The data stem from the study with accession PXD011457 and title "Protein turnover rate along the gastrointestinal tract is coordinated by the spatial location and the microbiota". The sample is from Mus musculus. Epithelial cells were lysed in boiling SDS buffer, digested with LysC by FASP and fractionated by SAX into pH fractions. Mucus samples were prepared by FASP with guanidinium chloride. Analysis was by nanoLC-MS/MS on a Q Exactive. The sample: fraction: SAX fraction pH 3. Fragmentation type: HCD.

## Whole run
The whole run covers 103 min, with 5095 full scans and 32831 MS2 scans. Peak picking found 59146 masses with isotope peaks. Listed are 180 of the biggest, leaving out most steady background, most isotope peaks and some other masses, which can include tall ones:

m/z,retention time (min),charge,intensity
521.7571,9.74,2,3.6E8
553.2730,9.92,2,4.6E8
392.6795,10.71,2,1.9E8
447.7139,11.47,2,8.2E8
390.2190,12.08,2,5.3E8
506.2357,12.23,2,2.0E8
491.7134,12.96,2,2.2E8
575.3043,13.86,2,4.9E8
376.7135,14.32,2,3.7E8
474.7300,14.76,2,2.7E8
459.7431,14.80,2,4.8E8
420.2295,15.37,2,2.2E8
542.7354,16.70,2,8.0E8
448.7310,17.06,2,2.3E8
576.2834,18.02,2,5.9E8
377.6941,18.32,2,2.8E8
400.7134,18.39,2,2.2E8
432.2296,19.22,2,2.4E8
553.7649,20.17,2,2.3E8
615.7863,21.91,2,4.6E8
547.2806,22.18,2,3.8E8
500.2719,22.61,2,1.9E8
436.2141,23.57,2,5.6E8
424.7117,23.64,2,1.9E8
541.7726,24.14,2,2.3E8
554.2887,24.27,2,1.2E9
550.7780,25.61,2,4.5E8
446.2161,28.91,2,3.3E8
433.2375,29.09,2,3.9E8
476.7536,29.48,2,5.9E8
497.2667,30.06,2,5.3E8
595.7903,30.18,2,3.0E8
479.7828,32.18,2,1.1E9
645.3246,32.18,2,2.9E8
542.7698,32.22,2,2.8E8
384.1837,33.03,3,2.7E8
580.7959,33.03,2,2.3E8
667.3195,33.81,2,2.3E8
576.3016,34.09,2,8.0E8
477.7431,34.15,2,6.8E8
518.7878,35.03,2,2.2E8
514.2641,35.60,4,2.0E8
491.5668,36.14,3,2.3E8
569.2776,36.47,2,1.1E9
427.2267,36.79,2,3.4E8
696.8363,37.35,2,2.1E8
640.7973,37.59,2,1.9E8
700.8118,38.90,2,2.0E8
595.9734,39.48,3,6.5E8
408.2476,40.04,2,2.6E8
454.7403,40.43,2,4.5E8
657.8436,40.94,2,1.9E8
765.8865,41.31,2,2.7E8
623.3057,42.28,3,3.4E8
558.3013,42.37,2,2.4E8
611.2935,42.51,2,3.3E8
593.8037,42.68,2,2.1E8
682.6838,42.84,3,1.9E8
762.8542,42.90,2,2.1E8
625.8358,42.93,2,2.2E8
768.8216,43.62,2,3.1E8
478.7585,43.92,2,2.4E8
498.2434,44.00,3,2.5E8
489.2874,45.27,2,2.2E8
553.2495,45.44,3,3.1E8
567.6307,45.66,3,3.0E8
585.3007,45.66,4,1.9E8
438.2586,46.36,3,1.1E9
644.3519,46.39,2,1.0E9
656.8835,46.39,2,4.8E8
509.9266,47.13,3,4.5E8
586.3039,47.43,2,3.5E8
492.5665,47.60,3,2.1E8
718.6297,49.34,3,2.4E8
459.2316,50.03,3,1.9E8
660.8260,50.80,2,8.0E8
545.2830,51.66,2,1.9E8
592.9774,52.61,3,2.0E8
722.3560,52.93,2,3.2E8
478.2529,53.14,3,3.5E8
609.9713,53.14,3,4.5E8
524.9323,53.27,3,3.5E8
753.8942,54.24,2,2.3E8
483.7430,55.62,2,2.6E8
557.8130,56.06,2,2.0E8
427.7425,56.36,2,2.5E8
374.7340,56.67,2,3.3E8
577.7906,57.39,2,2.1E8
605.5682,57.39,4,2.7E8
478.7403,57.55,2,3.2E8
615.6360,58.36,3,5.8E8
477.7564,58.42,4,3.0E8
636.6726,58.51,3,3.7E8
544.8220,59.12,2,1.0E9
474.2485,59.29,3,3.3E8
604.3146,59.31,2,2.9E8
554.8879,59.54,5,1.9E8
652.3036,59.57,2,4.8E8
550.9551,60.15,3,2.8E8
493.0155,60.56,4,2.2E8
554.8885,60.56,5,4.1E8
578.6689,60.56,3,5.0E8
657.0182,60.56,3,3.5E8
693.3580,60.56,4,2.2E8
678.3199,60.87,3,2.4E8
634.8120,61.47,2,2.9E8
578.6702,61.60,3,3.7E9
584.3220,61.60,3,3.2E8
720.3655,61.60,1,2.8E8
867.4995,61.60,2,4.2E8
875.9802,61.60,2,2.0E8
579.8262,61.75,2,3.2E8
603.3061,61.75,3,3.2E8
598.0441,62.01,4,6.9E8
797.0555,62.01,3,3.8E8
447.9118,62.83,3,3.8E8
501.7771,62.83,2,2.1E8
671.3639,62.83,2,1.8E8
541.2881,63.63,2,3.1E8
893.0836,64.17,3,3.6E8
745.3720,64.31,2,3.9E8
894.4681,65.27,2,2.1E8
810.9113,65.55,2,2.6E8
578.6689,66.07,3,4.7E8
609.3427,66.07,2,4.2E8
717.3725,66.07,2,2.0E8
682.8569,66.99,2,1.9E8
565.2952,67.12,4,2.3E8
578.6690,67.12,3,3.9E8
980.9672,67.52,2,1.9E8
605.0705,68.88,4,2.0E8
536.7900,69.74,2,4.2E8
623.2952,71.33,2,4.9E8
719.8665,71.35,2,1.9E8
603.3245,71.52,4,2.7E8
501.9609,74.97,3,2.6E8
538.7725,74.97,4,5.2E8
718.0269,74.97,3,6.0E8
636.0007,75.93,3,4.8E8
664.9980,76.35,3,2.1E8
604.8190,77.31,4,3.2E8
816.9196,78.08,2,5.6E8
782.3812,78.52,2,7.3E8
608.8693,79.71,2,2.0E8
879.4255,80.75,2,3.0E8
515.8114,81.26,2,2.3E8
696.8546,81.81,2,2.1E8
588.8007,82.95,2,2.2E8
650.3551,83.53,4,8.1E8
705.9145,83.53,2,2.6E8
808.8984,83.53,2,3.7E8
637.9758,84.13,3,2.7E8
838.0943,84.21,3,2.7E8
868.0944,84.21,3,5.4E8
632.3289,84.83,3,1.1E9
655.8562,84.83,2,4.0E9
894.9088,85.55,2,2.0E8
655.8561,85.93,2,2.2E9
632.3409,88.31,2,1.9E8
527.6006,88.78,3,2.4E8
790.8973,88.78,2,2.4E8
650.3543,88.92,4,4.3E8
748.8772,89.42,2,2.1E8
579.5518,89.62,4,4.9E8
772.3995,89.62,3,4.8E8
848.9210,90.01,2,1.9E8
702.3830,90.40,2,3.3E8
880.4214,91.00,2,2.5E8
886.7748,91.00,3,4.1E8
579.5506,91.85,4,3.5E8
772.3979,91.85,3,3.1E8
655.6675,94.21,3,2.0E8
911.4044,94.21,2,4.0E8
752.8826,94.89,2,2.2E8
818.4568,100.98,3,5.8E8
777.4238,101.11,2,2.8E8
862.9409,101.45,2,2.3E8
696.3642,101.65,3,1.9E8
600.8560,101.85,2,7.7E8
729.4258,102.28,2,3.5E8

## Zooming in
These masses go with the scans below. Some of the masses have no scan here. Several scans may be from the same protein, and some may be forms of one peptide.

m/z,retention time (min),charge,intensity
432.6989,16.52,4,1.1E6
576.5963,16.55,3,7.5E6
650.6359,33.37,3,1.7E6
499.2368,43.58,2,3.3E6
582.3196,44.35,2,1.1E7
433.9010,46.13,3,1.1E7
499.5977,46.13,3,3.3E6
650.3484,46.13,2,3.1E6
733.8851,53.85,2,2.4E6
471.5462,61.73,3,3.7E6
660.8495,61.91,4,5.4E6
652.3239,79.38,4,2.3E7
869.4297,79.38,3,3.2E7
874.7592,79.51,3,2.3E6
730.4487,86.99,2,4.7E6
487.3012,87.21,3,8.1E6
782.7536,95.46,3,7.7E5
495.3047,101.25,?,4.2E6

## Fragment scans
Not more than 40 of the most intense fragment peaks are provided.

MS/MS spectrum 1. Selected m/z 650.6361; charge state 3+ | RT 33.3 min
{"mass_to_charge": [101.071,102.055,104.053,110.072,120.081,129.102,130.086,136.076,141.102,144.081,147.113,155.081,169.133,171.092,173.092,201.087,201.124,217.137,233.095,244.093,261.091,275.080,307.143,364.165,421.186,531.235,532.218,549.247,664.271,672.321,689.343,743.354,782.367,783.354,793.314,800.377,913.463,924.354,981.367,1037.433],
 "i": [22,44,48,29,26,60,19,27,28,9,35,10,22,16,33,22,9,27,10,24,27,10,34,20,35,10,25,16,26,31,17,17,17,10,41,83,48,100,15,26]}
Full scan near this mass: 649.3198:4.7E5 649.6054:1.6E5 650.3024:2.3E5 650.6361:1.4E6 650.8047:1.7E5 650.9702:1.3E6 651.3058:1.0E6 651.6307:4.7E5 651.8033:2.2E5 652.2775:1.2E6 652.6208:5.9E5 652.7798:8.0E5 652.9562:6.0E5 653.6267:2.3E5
Ranking:
1. [Carbamidomethyl]-KLEEDQIIMEDQNC[Carbamidomethyl]K, 0.50
2. KLE[Carbamidomethyl]EDQIIMEDQNC[Carbamidomethyl]K, 0.05
3. KLEE[Carbamidomethyl]DQIIMEDQNC[Carbamidomethyl]K, 0.05
4. KLEED[Carbamidomethyl]QIIMEDQNC[Carbamidomethyl]K, 0.05
The site of the modification is ambiguous.
From: Myosin-9 (Myh9, Q8VDD5), if the peptide is right
Matched peaks under the best match: {"y1": 147.113, "y2": 307.143, "y3": 421.186, "y4": 549.247, "y5": 664.271, "y6": 793.314, "y7": 924.354, "y8": 1037.433, "b5": 672.321, "b6": 800.377, "b7": 913.463, "y1-H2O": 129.102, "y1-NH3": 130.086, "y4-H2O": 531.235, "y4-NH3": 532.218, "b2-H2O^2+": 141.102, "b6-H2O": 782.367, "b6-NH3": 783.354, "ME-CO internal": 233.095, "DQ internal": 244.093, "ME internal": 261.091, "NC[Carbamidomethyl] internal": 275.080, "Q immonium": 101.071, "E immonium": 102.055, "M immonium": 104.053}

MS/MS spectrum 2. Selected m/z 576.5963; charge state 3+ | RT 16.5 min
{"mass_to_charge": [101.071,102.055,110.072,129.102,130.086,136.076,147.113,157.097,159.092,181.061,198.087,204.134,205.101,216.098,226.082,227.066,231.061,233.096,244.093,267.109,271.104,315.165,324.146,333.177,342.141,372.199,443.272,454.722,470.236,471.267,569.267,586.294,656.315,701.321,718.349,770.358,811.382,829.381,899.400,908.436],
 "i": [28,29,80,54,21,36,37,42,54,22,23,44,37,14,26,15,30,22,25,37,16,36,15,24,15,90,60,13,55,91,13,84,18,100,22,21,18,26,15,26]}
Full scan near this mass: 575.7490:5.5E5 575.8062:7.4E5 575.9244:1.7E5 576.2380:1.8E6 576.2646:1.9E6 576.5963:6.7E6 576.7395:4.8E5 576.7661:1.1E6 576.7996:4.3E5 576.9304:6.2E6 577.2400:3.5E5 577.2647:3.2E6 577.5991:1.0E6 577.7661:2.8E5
Ranking:
1. RSAGVDDQENWHEGK, 0.99
From: Cytosol aminopeptidase (Lap3, Q9CPY7)
Matched peaks: {"y1": 147.113, "y2": 204.134, "y3": 333.177, "y4": 470.236, "y5": 656.315, "y6": 770.358, "y7": 899.400, "b4": 372.199, "b5": 471.267, "b6": 586.294, "b7": 701.321, "b8": 829.381, "y1-H2O": 129.102, "y1-NH3": 130.086, "y3-H2O": 315.165, "b6-NH3": 569.267, "a5": 443.272, "GV internal": 157.097, "SAG-H2O internal": 198.087, "SAG internal": 216.098, "DD internal": 231.061, "DQ internal": 244.093, "HE internal": 267.109, "WH internal": 324.146, "Q immonium": 101.071, "E immonium": 102.055, "H immonium": 110.072, "W immonium": 159.092}

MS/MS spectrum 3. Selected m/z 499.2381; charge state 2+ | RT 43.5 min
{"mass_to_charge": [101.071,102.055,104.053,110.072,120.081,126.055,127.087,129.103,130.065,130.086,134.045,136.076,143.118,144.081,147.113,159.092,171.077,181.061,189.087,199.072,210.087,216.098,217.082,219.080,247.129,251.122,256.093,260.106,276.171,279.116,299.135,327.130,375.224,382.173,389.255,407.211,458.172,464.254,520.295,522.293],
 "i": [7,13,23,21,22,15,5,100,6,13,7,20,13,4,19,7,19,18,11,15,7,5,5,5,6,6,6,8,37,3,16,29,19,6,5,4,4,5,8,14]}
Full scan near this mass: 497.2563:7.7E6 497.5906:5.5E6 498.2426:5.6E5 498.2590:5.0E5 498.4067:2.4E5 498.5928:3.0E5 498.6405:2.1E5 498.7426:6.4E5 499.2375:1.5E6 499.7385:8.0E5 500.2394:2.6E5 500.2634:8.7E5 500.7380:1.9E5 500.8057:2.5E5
Ranking:
1. ESGAMFKLD, 0.90
From: GPI-specific phospholipase A2-like PGAP3 (Pgap3, A2A559)
Matched peaks: {"y1": 134.045, "y2": 247.129, "y3": 375.224, "y4": 522.293, "b2": 217.082, "b2-H2O": 199.072, "b3-H2O": 256.093, "b4-H2O": 327.130, "b5-H2O": 458.172, "a1": 102.055, "a2": 189.087, "SGA internal": 216.098, "GAM internal": 260.106, "FKL internal": 389.255, "MFK internal": 407.211, "MFKL internal": 520.295, "M immonium": 104.053, "F immonium": 120.081}

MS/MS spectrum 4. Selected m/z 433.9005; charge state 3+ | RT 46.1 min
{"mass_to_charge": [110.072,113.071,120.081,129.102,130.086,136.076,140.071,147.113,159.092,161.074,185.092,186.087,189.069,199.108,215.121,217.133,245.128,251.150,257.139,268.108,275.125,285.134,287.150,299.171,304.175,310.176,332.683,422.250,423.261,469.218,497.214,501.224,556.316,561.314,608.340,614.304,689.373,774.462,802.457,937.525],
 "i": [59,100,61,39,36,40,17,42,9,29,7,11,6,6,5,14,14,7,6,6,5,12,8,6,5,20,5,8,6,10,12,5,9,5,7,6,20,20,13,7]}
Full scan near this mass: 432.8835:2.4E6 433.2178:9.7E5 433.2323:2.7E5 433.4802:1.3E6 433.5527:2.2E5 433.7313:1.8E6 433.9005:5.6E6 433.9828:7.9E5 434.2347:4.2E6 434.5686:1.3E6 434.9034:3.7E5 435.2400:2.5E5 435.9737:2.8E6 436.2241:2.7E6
Ranking:
1. GMFRTVGQLYK, 0.99
From: Myosin-9 (Myh9, Q8VDD5) (or a close relative)
Matched peaks: {"y1": 147.113, "y2": 310.176, "y3": 423.261, "y5": 608.340, "y9^2+": 556.316, "b2": 189.069, "y1-H2O": 129.102, "y1-NH3": 130.086, "a2": 161.074, "GQL internal": 299.171, "F immonium": 120.081, "Y immonium": 136.076}

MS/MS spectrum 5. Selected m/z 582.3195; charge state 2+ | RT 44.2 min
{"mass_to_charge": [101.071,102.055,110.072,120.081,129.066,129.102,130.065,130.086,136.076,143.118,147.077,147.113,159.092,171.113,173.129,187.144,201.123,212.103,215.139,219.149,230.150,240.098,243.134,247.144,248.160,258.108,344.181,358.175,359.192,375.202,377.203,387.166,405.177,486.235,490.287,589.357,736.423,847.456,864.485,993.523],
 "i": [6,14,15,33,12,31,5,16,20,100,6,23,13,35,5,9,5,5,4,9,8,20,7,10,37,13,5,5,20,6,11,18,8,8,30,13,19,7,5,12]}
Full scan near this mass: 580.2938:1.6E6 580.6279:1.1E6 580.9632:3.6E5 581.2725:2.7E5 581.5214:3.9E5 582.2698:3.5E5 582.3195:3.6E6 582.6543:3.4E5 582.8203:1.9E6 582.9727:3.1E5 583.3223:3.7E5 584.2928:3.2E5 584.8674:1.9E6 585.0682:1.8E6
Ranking:
1. AVEQFVLETK, 0.99
From: Rab15 effector protein (Rep15, Q9D7T1)
Matched peaks: {"y1": 147.113, "y2": 248.160, "y3": 377.203, "y4": 490.287, "y5": 589.357, "y6": 736.423, "y7": 864.485, "y8": 993.523, "b2": 171.113, "y1-H2O": 129.102, "y1-NH3": 130.086, "y2-H2O": 230.150, "y3-H2O": 359.192, "y7-NH3": 847.456, "a2": 143.118, "LE-CO internal": 215.139, "FV-CO internal": 219.149, "EQ-H2O internal": 240.098, "LE internal": 243.134, "FV internal": 247.144, "EQ internal": 258.108, "LET internal": 344.181, "QFV internal": 375.202, "EQF-H2O internal": 387.166, "EQF internal": 405.177, "Q immonium": 101.071, "E immonium": 102.055, "F immonium": 120.081}

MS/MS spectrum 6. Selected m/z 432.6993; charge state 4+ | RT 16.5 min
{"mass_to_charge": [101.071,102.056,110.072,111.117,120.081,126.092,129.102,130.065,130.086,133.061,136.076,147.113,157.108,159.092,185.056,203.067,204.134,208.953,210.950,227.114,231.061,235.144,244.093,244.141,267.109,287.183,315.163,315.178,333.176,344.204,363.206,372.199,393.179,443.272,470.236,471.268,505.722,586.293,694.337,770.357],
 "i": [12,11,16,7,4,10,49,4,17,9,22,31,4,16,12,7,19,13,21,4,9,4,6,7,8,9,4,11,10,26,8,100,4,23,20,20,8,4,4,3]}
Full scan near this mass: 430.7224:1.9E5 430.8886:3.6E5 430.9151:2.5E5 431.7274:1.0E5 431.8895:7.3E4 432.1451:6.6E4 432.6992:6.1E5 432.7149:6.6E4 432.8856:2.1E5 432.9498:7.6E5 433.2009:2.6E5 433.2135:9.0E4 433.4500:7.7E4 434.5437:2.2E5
Same neutral mass as scan 2, at another charge and at about the same time. Recurring here: scan 2's b4, b5, b6, y1, y2, y3, y4 and y6.
Ranking:
1. RSAGVDDQENWHEGK, 0.99
From: Cytosol aminopeptidase (Lap3, Q9CPY7)
Matched peaks: {"y1": 147.113, "y2": 204.134, "y3": 333.176, "y4": 470.236, "y6": 770.357, "b2": 244.141, "b3": 315.178, "b4": 372.199, "b5": 471.268, "b6": 586.293, "y1-H2O": 129.102, "y1-NH3": 130.086, "y3-H2O": 315.163, "y8-NH3^2+": 505.722, "b2-NH3": 227.114, "a3": 287.183, "a4": 344.204, "a5": 443.272, "DD-CO internal": 203.067, "DD internal": 231.061, "DQ internal": 244.093, "HE internal": 267.109, "Q immonium": 101.071, "E immonium": 102.056, "H immonium": 110.072, "W immonium": 159.092}

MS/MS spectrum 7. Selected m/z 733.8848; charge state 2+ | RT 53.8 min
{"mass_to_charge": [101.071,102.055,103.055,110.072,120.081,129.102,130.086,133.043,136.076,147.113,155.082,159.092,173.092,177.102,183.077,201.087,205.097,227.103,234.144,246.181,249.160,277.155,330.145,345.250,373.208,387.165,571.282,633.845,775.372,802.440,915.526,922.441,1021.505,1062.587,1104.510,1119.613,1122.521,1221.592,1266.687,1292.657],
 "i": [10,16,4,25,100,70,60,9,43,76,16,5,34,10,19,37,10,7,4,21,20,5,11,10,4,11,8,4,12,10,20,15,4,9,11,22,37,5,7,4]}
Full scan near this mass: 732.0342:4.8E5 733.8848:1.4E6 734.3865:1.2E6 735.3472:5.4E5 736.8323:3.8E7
Ranking:
1. EAFGFIERGDVVK, 0.99
From: Cold shock domain-containing protein E1 (Csde1, Q91W50)
Matched peaks: {"y1": 147.113, "y2": 246.181, "y3": 345.250, "y7": 802.440, "y8": 915.526, "y9": 1062.587, "y10": 1119.613, "y11": 1266.687, "y11^2+": 633.845, "b2": 201.087, "b10": 1122.521, "b11": 1221.592, "y1-H2O": 129.102, "y1-NH3": 130.086, "b2-H2O": 183.077, "b3-H2O": 330.145, "b4-H2O": 387.165, "b10-H2O": 1104.510, "a1": 102.055, "a2": 173.092, "FG-CO internal": 177.102, "FG internal": 205.097, "F immonium": 120.081}

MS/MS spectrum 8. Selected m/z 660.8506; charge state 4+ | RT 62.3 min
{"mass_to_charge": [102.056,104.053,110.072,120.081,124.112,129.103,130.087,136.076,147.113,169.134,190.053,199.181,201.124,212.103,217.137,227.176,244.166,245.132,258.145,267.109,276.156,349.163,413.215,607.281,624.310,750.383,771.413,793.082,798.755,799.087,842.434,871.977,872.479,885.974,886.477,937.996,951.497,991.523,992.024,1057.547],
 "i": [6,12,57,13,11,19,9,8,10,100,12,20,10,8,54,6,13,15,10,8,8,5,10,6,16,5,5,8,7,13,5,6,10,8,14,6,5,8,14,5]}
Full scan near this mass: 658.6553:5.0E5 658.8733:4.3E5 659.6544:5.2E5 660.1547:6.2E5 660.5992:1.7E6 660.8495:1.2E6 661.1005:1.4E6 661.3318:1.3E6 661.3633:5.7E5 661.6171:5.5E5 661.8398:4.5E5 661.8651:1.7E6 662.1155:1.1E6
Ranking:
1. LMATLRNTNPNFVRC[Carbamidomethyl]IIPNHEK selected as M+2, 0.90
From: Myosin-9 (Myh9, Q8VDD5) (or a close relative)
Matched peaks: {"y1": 147.113, "y2": 276.156, "y3": 413.215, "y5": 624.310, "y20^3+": 798.755, "y21^3+": 842.434, "b2": 245.132, "b16^2+": 951.497, "y1-H2O": 129.103, "y1-NH3": 130.087, "y2-H2O": 258.145, "y5-NH3": 607.281, "a2": 217.137, "II-CO internal": 199.181, "NP internal": 212.103, "II internal": 227.176, "HE internal": 267.109, "PNH internal": 349.163, "E immonium": 102.056, "M immonium": 104.053, "H immonium": 110.072, "F immonium": 120.081, "y20^3+ 13C": 799.087}

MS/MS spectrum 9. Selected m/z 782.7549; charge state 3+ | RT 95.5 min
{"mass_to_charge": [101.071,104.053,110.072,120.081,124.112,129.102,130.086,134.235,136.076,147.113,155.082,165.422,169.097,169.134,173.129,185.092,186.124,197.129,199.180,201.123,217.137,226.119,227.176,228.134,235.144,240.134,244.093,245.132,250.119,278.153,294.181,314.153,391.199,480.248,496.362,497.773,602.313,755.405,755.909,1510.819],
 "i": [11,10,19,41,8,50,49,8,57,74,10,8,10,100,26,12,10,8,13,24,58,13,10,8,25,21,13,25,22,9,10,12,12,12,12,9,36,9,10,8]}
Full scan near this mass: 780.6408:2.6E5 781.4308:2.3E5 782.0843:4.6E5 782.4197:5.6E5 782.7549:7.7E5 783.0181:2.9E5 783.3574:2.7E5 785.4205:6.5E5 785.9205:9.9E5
Ranking:
1. LMSINYLGSVYPSRAVITTMK selected as M+2, 0.90
From: 3-ketodihydrosphingosine reductase (Kdsr, Q6GV12)
Matched peaks: {"y1": 147.113, "y2": 278.153, "y4": 480.248, "y14^2+": 755.405, "b2": 245.132, "y1-H2O": 129.102, "y1-NH3": 130.086, "b3-H2O": 314.153, "a2": 217.137, "INY internal": 391.199, "M immonium": 104.053, "Y immonium": 136.076, "y14^2+ 13C": 755.909}

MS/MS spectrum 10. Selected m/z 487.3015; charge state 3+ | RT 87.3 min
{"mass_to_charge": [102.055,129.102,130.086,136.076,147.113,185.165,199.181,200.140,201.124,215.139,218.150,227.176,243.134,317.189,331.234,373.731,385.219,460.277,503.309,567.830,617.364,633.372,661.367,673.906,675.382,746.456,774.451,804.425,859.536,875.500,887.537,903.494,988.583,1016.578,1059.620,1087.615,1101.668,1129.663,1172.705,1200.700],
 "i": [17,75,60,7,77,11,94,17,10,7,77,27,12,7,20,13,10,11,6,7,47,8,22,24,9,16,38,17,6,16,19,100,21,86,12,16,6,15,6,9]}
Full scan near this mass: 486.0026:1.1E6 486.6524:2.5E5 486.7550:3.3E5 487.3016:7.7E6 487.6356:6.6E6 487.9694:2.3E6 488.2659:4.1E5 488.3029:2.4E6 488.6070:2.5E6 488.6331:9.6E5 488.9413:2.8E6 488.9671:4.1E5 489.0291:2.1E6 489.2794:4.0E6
Ranking:
1. ILVERYLIEIAK, 0.99
From: IST1 homolog (Ist1, Q9CX00)
Matched peaks: {"y1": 147.113, "y2": 218.150, "y3": 331.234, "y4": 460.277, "y8^2+": 503.309, "y9^2+": 567.830, "y10^2+": 617.364, "y11^2+": 673.906, "b2": 227.176, "b6": 774.451, "b7": 887.537, "b9": 1129.663, "y1-H2O": 129.102, "y1-NH3": 130.086, "y2-H2O": 200.140, "y2-NH3": 201.124, "y8-NH3": 988.583, "a2": 199.181, "a6": 746.456, "a7": 859.536, "a9": 1101.668, "IE-CO internal": 215.139, "IE internal": 243.134, "VER internal": 385.219, "E immonium": 102.055, "Y immonium": 136.076}

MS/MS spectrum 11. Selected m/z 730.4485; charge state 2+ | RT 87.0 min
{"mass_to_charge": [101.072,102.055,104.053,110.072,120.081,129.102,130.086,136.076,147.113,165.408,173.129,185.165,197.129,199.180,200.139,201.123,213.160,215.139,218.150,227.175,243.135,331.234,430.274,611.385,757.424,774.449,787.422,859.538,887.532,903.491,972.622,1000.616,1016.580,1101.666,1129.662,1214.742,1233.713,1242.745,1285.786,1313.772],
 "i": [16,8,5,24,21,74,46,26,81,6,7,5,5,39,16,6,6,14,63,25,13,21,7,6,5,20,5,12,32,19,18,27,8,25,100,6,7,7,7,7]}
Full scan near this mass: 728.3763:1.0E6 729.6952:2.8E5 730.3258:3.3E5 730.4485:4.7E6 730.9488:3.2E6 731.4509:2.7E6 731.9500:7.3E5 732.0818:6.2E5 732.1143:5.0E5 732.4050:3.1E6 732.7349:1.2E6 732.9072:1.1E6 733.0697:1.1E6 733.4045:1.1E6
Same neutral mass as scan 10, in a different charge state and at about the same time. The peaks in common include that scan's b2, b6, b7, b9, y1, y2 and y3.
Ranking:
1. ILVERYLIEIAK, 0.99
From: IST1 homolog (Ist1, Q9CX00)
Matched peaks: {"y1": 147.113, "y2": 218.150, "y3": 331.234, "y10": 1233.713, "b2": 227.175, "b5": 611.385, "b6": 774.449, "b7": 887.532, "b8": 1000.616, "b9": 1129.662, "b10": 1242.745, "b11": 1313.772, "y1-H2O": 129.102, "y1-NH3": 130.086, "y2-H2O": 200.139, "y2-NH3": 201.123, "b6-NH3": 757.424, "a2": 199.180, "a7": 859.538, "a8": 972.622, "a9": 1101.666, "a10": 1214.742, "a11": 1285.786, "LV-CO internal": 185.165, "LV internal": 213.160, "IE-CO internal": 215.139, "IE internal": 243.135, "E immonium": 102.055, "Y immonium": 136.076}

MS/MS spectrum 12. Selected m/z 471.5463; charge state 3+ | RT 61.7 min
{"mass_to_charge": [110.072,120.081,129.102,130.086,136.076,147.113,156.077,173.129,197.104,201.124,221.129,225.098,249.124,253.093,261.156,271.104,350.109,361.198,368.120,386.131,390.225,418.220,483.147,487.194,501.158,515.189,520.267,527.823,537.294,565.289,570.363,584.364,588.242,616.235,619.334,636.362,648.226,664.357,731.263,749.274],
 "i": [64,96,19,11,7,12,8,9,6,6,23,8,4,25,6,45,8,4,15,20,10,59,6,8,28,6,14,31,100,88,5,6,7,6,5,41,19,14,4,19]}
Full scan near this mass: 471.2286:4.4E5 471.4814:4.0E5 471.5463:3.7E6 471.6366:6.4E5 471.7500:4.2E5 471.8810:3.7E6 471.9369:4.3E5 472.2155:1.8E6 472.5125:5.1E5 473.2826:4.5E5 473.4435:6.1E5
Ranking: no peptide assigned

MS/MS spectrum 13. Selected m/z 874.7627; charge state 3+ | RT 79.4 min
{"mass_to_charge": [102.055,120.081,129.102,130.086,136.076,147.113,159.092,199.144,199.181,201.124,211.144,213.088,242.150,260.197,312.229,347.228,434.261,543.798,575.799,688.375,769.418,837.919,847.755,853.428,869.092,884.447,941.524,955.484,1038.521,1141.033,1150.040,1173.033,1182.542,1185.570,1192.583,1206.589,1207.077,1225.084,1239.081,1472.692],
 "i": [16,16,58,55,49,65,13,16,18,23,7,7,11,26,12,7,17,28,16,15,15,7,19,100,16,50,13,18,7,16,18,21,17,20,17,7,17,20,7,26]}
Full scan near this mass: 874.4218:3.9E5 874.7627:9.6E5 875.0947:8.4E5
Ranking:
1. LQRELEDATETADAM[Oxidation]NREVSSLK, 0.90
From: Myosin-9 (Myh9, Q8VDD5)
Matched peaks: {"y1": 147.113, "y2": 260.197, "y3": 347.228, "y4": 434.261, "y10^2+": 575.799, "b2": 242.150, "b6": 769.418, "b7": 884.447, "b8": 955.484, "b10": 1185.570, "b13": 1472.692, "y1-H2O": 129.102, "y1-NH3": 130.086, "y10-CH4SO^2+": 543.798, "y21-NH3^2+": 1182.542, "b9-H2O": 1038.521, "b21-H2O^2+": 1173.033, "prec-CH4SO^3+": 853.428, "prec-NH3^3+": 869.092, "SL internal": 201.124, "E immonium": 102.055}

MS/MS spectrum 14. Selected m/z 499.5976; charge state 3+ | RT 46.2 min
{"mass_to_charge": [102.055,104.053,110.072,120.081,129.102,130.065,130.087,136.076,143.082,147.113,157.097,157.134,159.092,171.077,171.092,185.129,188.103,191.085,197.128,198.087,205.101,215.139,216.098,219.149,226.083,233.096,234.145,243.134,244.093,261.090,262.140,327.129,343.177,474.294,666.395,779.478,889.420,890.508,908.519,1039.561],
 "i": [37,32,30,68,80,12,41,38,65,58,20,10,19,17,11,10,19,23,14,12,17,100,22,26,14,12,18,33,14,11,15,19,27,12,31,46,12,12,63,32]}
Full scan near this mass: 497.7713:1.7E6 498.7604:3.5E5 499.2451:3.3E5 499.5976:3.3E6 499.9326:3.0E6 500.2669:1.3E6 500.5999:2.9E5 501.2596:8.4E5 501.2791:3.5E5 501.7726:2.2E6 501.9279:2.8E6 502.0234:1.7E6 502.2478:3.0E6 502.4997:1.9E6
Ranking:
1. LENTMELYRLSK, 0.99
From: Inositol hexakisphosphate and diphosphoinositol-pentakisphosphate kinase 2 (Ppip5k2, Q6ZQB6)
Matched peaks: {"y1": 147.113, "y2": 234.145, "y5": 666.395, "y6": 779.478, "y7": 908.519, "y8": 1039.561, "b2": 243.134, "y1-H2O": 129.102, "y1-NH3": 130.087, "y7-H2O": 890.508, "a2": 215.139, "NT-CO internal": 188.103, "NT-H2O internal": 198.087, "TM-CO internal": 205.101, "NT internal": 216.098, "EN-H2O internal": 226.083, "TM internal": 233.096, "EN internal": 244.093, "ME internal": 261.090, "E immonium": 102.055, "M immonium": 104.053, "Y immonium": 136.076}

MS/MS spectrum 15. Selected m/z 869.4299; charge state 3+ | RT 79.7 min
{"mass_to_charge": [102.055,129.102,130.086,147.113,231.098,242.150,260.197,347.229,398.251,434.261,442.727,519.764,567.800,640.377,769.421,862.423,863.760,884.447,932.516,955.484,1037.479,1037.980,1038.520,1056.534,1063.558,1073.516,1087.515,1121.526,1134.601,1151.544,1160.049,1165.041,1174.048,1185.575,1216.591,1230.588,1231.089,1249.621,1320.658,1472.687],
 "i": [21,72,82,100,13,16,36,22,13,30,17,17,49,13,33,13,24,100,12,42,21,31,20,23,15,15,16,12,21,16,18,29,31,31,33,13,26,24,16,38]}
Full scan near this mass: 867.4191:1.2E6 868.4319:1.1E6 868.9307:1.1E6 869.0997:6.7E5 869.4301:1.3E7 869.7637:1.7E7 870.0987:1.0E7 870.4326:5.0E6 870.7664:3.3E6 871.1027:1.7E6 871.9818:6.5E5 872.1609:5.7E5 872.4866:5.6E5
Against scan 13, this peptide measures about 16.00 Da lighter. The peaks in common include scan 13's b7, b8, b10, b13, y1, y2, y3 and y4. Shifted by that mass, divided by the ion's charge: scan 13's y10^2+ to 567.800.
Ranking:
1. LQRELEDATETADAMNREVSSLK, 0.99
From: Myosin-9 (Myh9, Q8VDD5)
Matched peaks: {"y1": 147.113, "y2": 260.197, "y3": 347.229, "y4": 434.261, "y8": 932.516, "y9": 1063.558, "y10": 1134.601, "y10^2+": 567.800, "y11": 1249.621, "y12": 1320.658, "b2": 242.150, "b3": 398.251, "b5": 640.377, "b6": 769.421, "b7": 884.447, "b7^2+": 442.727, "b8": 955.484, "b9": 1056.534, "b10": 1185.575, "b13": 1472.687, "b18^2+": 1037.479, "b21^2+": 1174.048, "b22^2+": 1230.588, "y1-H2O": 129.102, "y1-NH3": 130.086, "b9-H2O": 1038.520, "b9-H2O^2+": 519.764, "b20-H2O^2+": 1121.526, "b21-H2O^2+": 1165.041, "prec-NH3^3+": 863.760, "TE internal": 231.098, "E immonium": 102.055, "b18^2+ 13C": 1037.980, "b22^2+ 13C": 1231.089}

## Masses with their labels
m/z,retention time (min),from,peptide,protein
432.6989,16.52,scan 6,RSAGVDDQENWHEGK,Lap3
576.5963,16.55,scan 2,RSAGVDDQENWHEGK,Lap3
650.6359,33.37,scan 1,[Carbamidomethyl]-KLEEDQIIMEDQNC[Carbamidomethyl]K (uncertain),"Myh9, if the peptide is right"
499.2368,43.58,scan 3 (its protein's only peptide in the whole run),ESGAMFKLD,Pgap3 (rests on one peptide)
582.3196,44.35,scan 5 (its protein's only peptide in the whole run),AVEQFVLETK,Rep15 (rests on one peptide)
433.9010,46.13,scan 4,GMFRTVGQLYK,Myh9 (or a close relative)
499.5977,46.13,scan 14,LENTMELYRLSK,Ppip5k2
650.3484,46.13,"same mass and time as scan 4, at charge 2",GMFRTVGQLYK,Myh9 (or a close relative)
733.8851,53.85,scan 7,EAFGFIERGDVVK,Csde1
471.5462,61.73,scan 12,unknown,-
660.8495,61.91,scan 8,LMATLRNTNPNFVRC[Carbamidomethyl]IIPNHEK selected as M+2,Myh9 (or a close relative)
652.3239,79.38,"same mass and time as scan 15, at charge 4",LQRELEDATETADAMNREVSSLK,Myh9
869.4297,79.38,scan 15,LQRELEDATETADAMNREVSSLK,Myh9
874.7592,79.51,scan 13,LQRELEDATETADAM[Oxidation]NREVSSLK,Myh9
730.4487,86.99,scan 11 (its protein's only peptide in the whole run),ILVERYLIEIAK,Ist1 (rests on one peptide)
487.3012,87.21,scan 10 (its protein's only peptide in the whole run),ILVERYLIEIAK,Ist1 (rests on one peptide)
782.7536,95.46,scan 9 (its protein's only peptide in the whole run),LMSINYLGSVYPSRAVITTMK selected as M+2,Kdsr (rests on one peptide)
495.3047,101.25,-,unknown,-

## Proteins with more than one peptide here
- Scans 4, 8, 13 and 15: 3 peptides of Myosin-9 (Myh9, Q8VDD5). These scans cover residues 641-651, 657-678 and 1896-1918 of its 1960 residues. 2 of the peptides could also come from a close relative. Scan 1 may belong here too.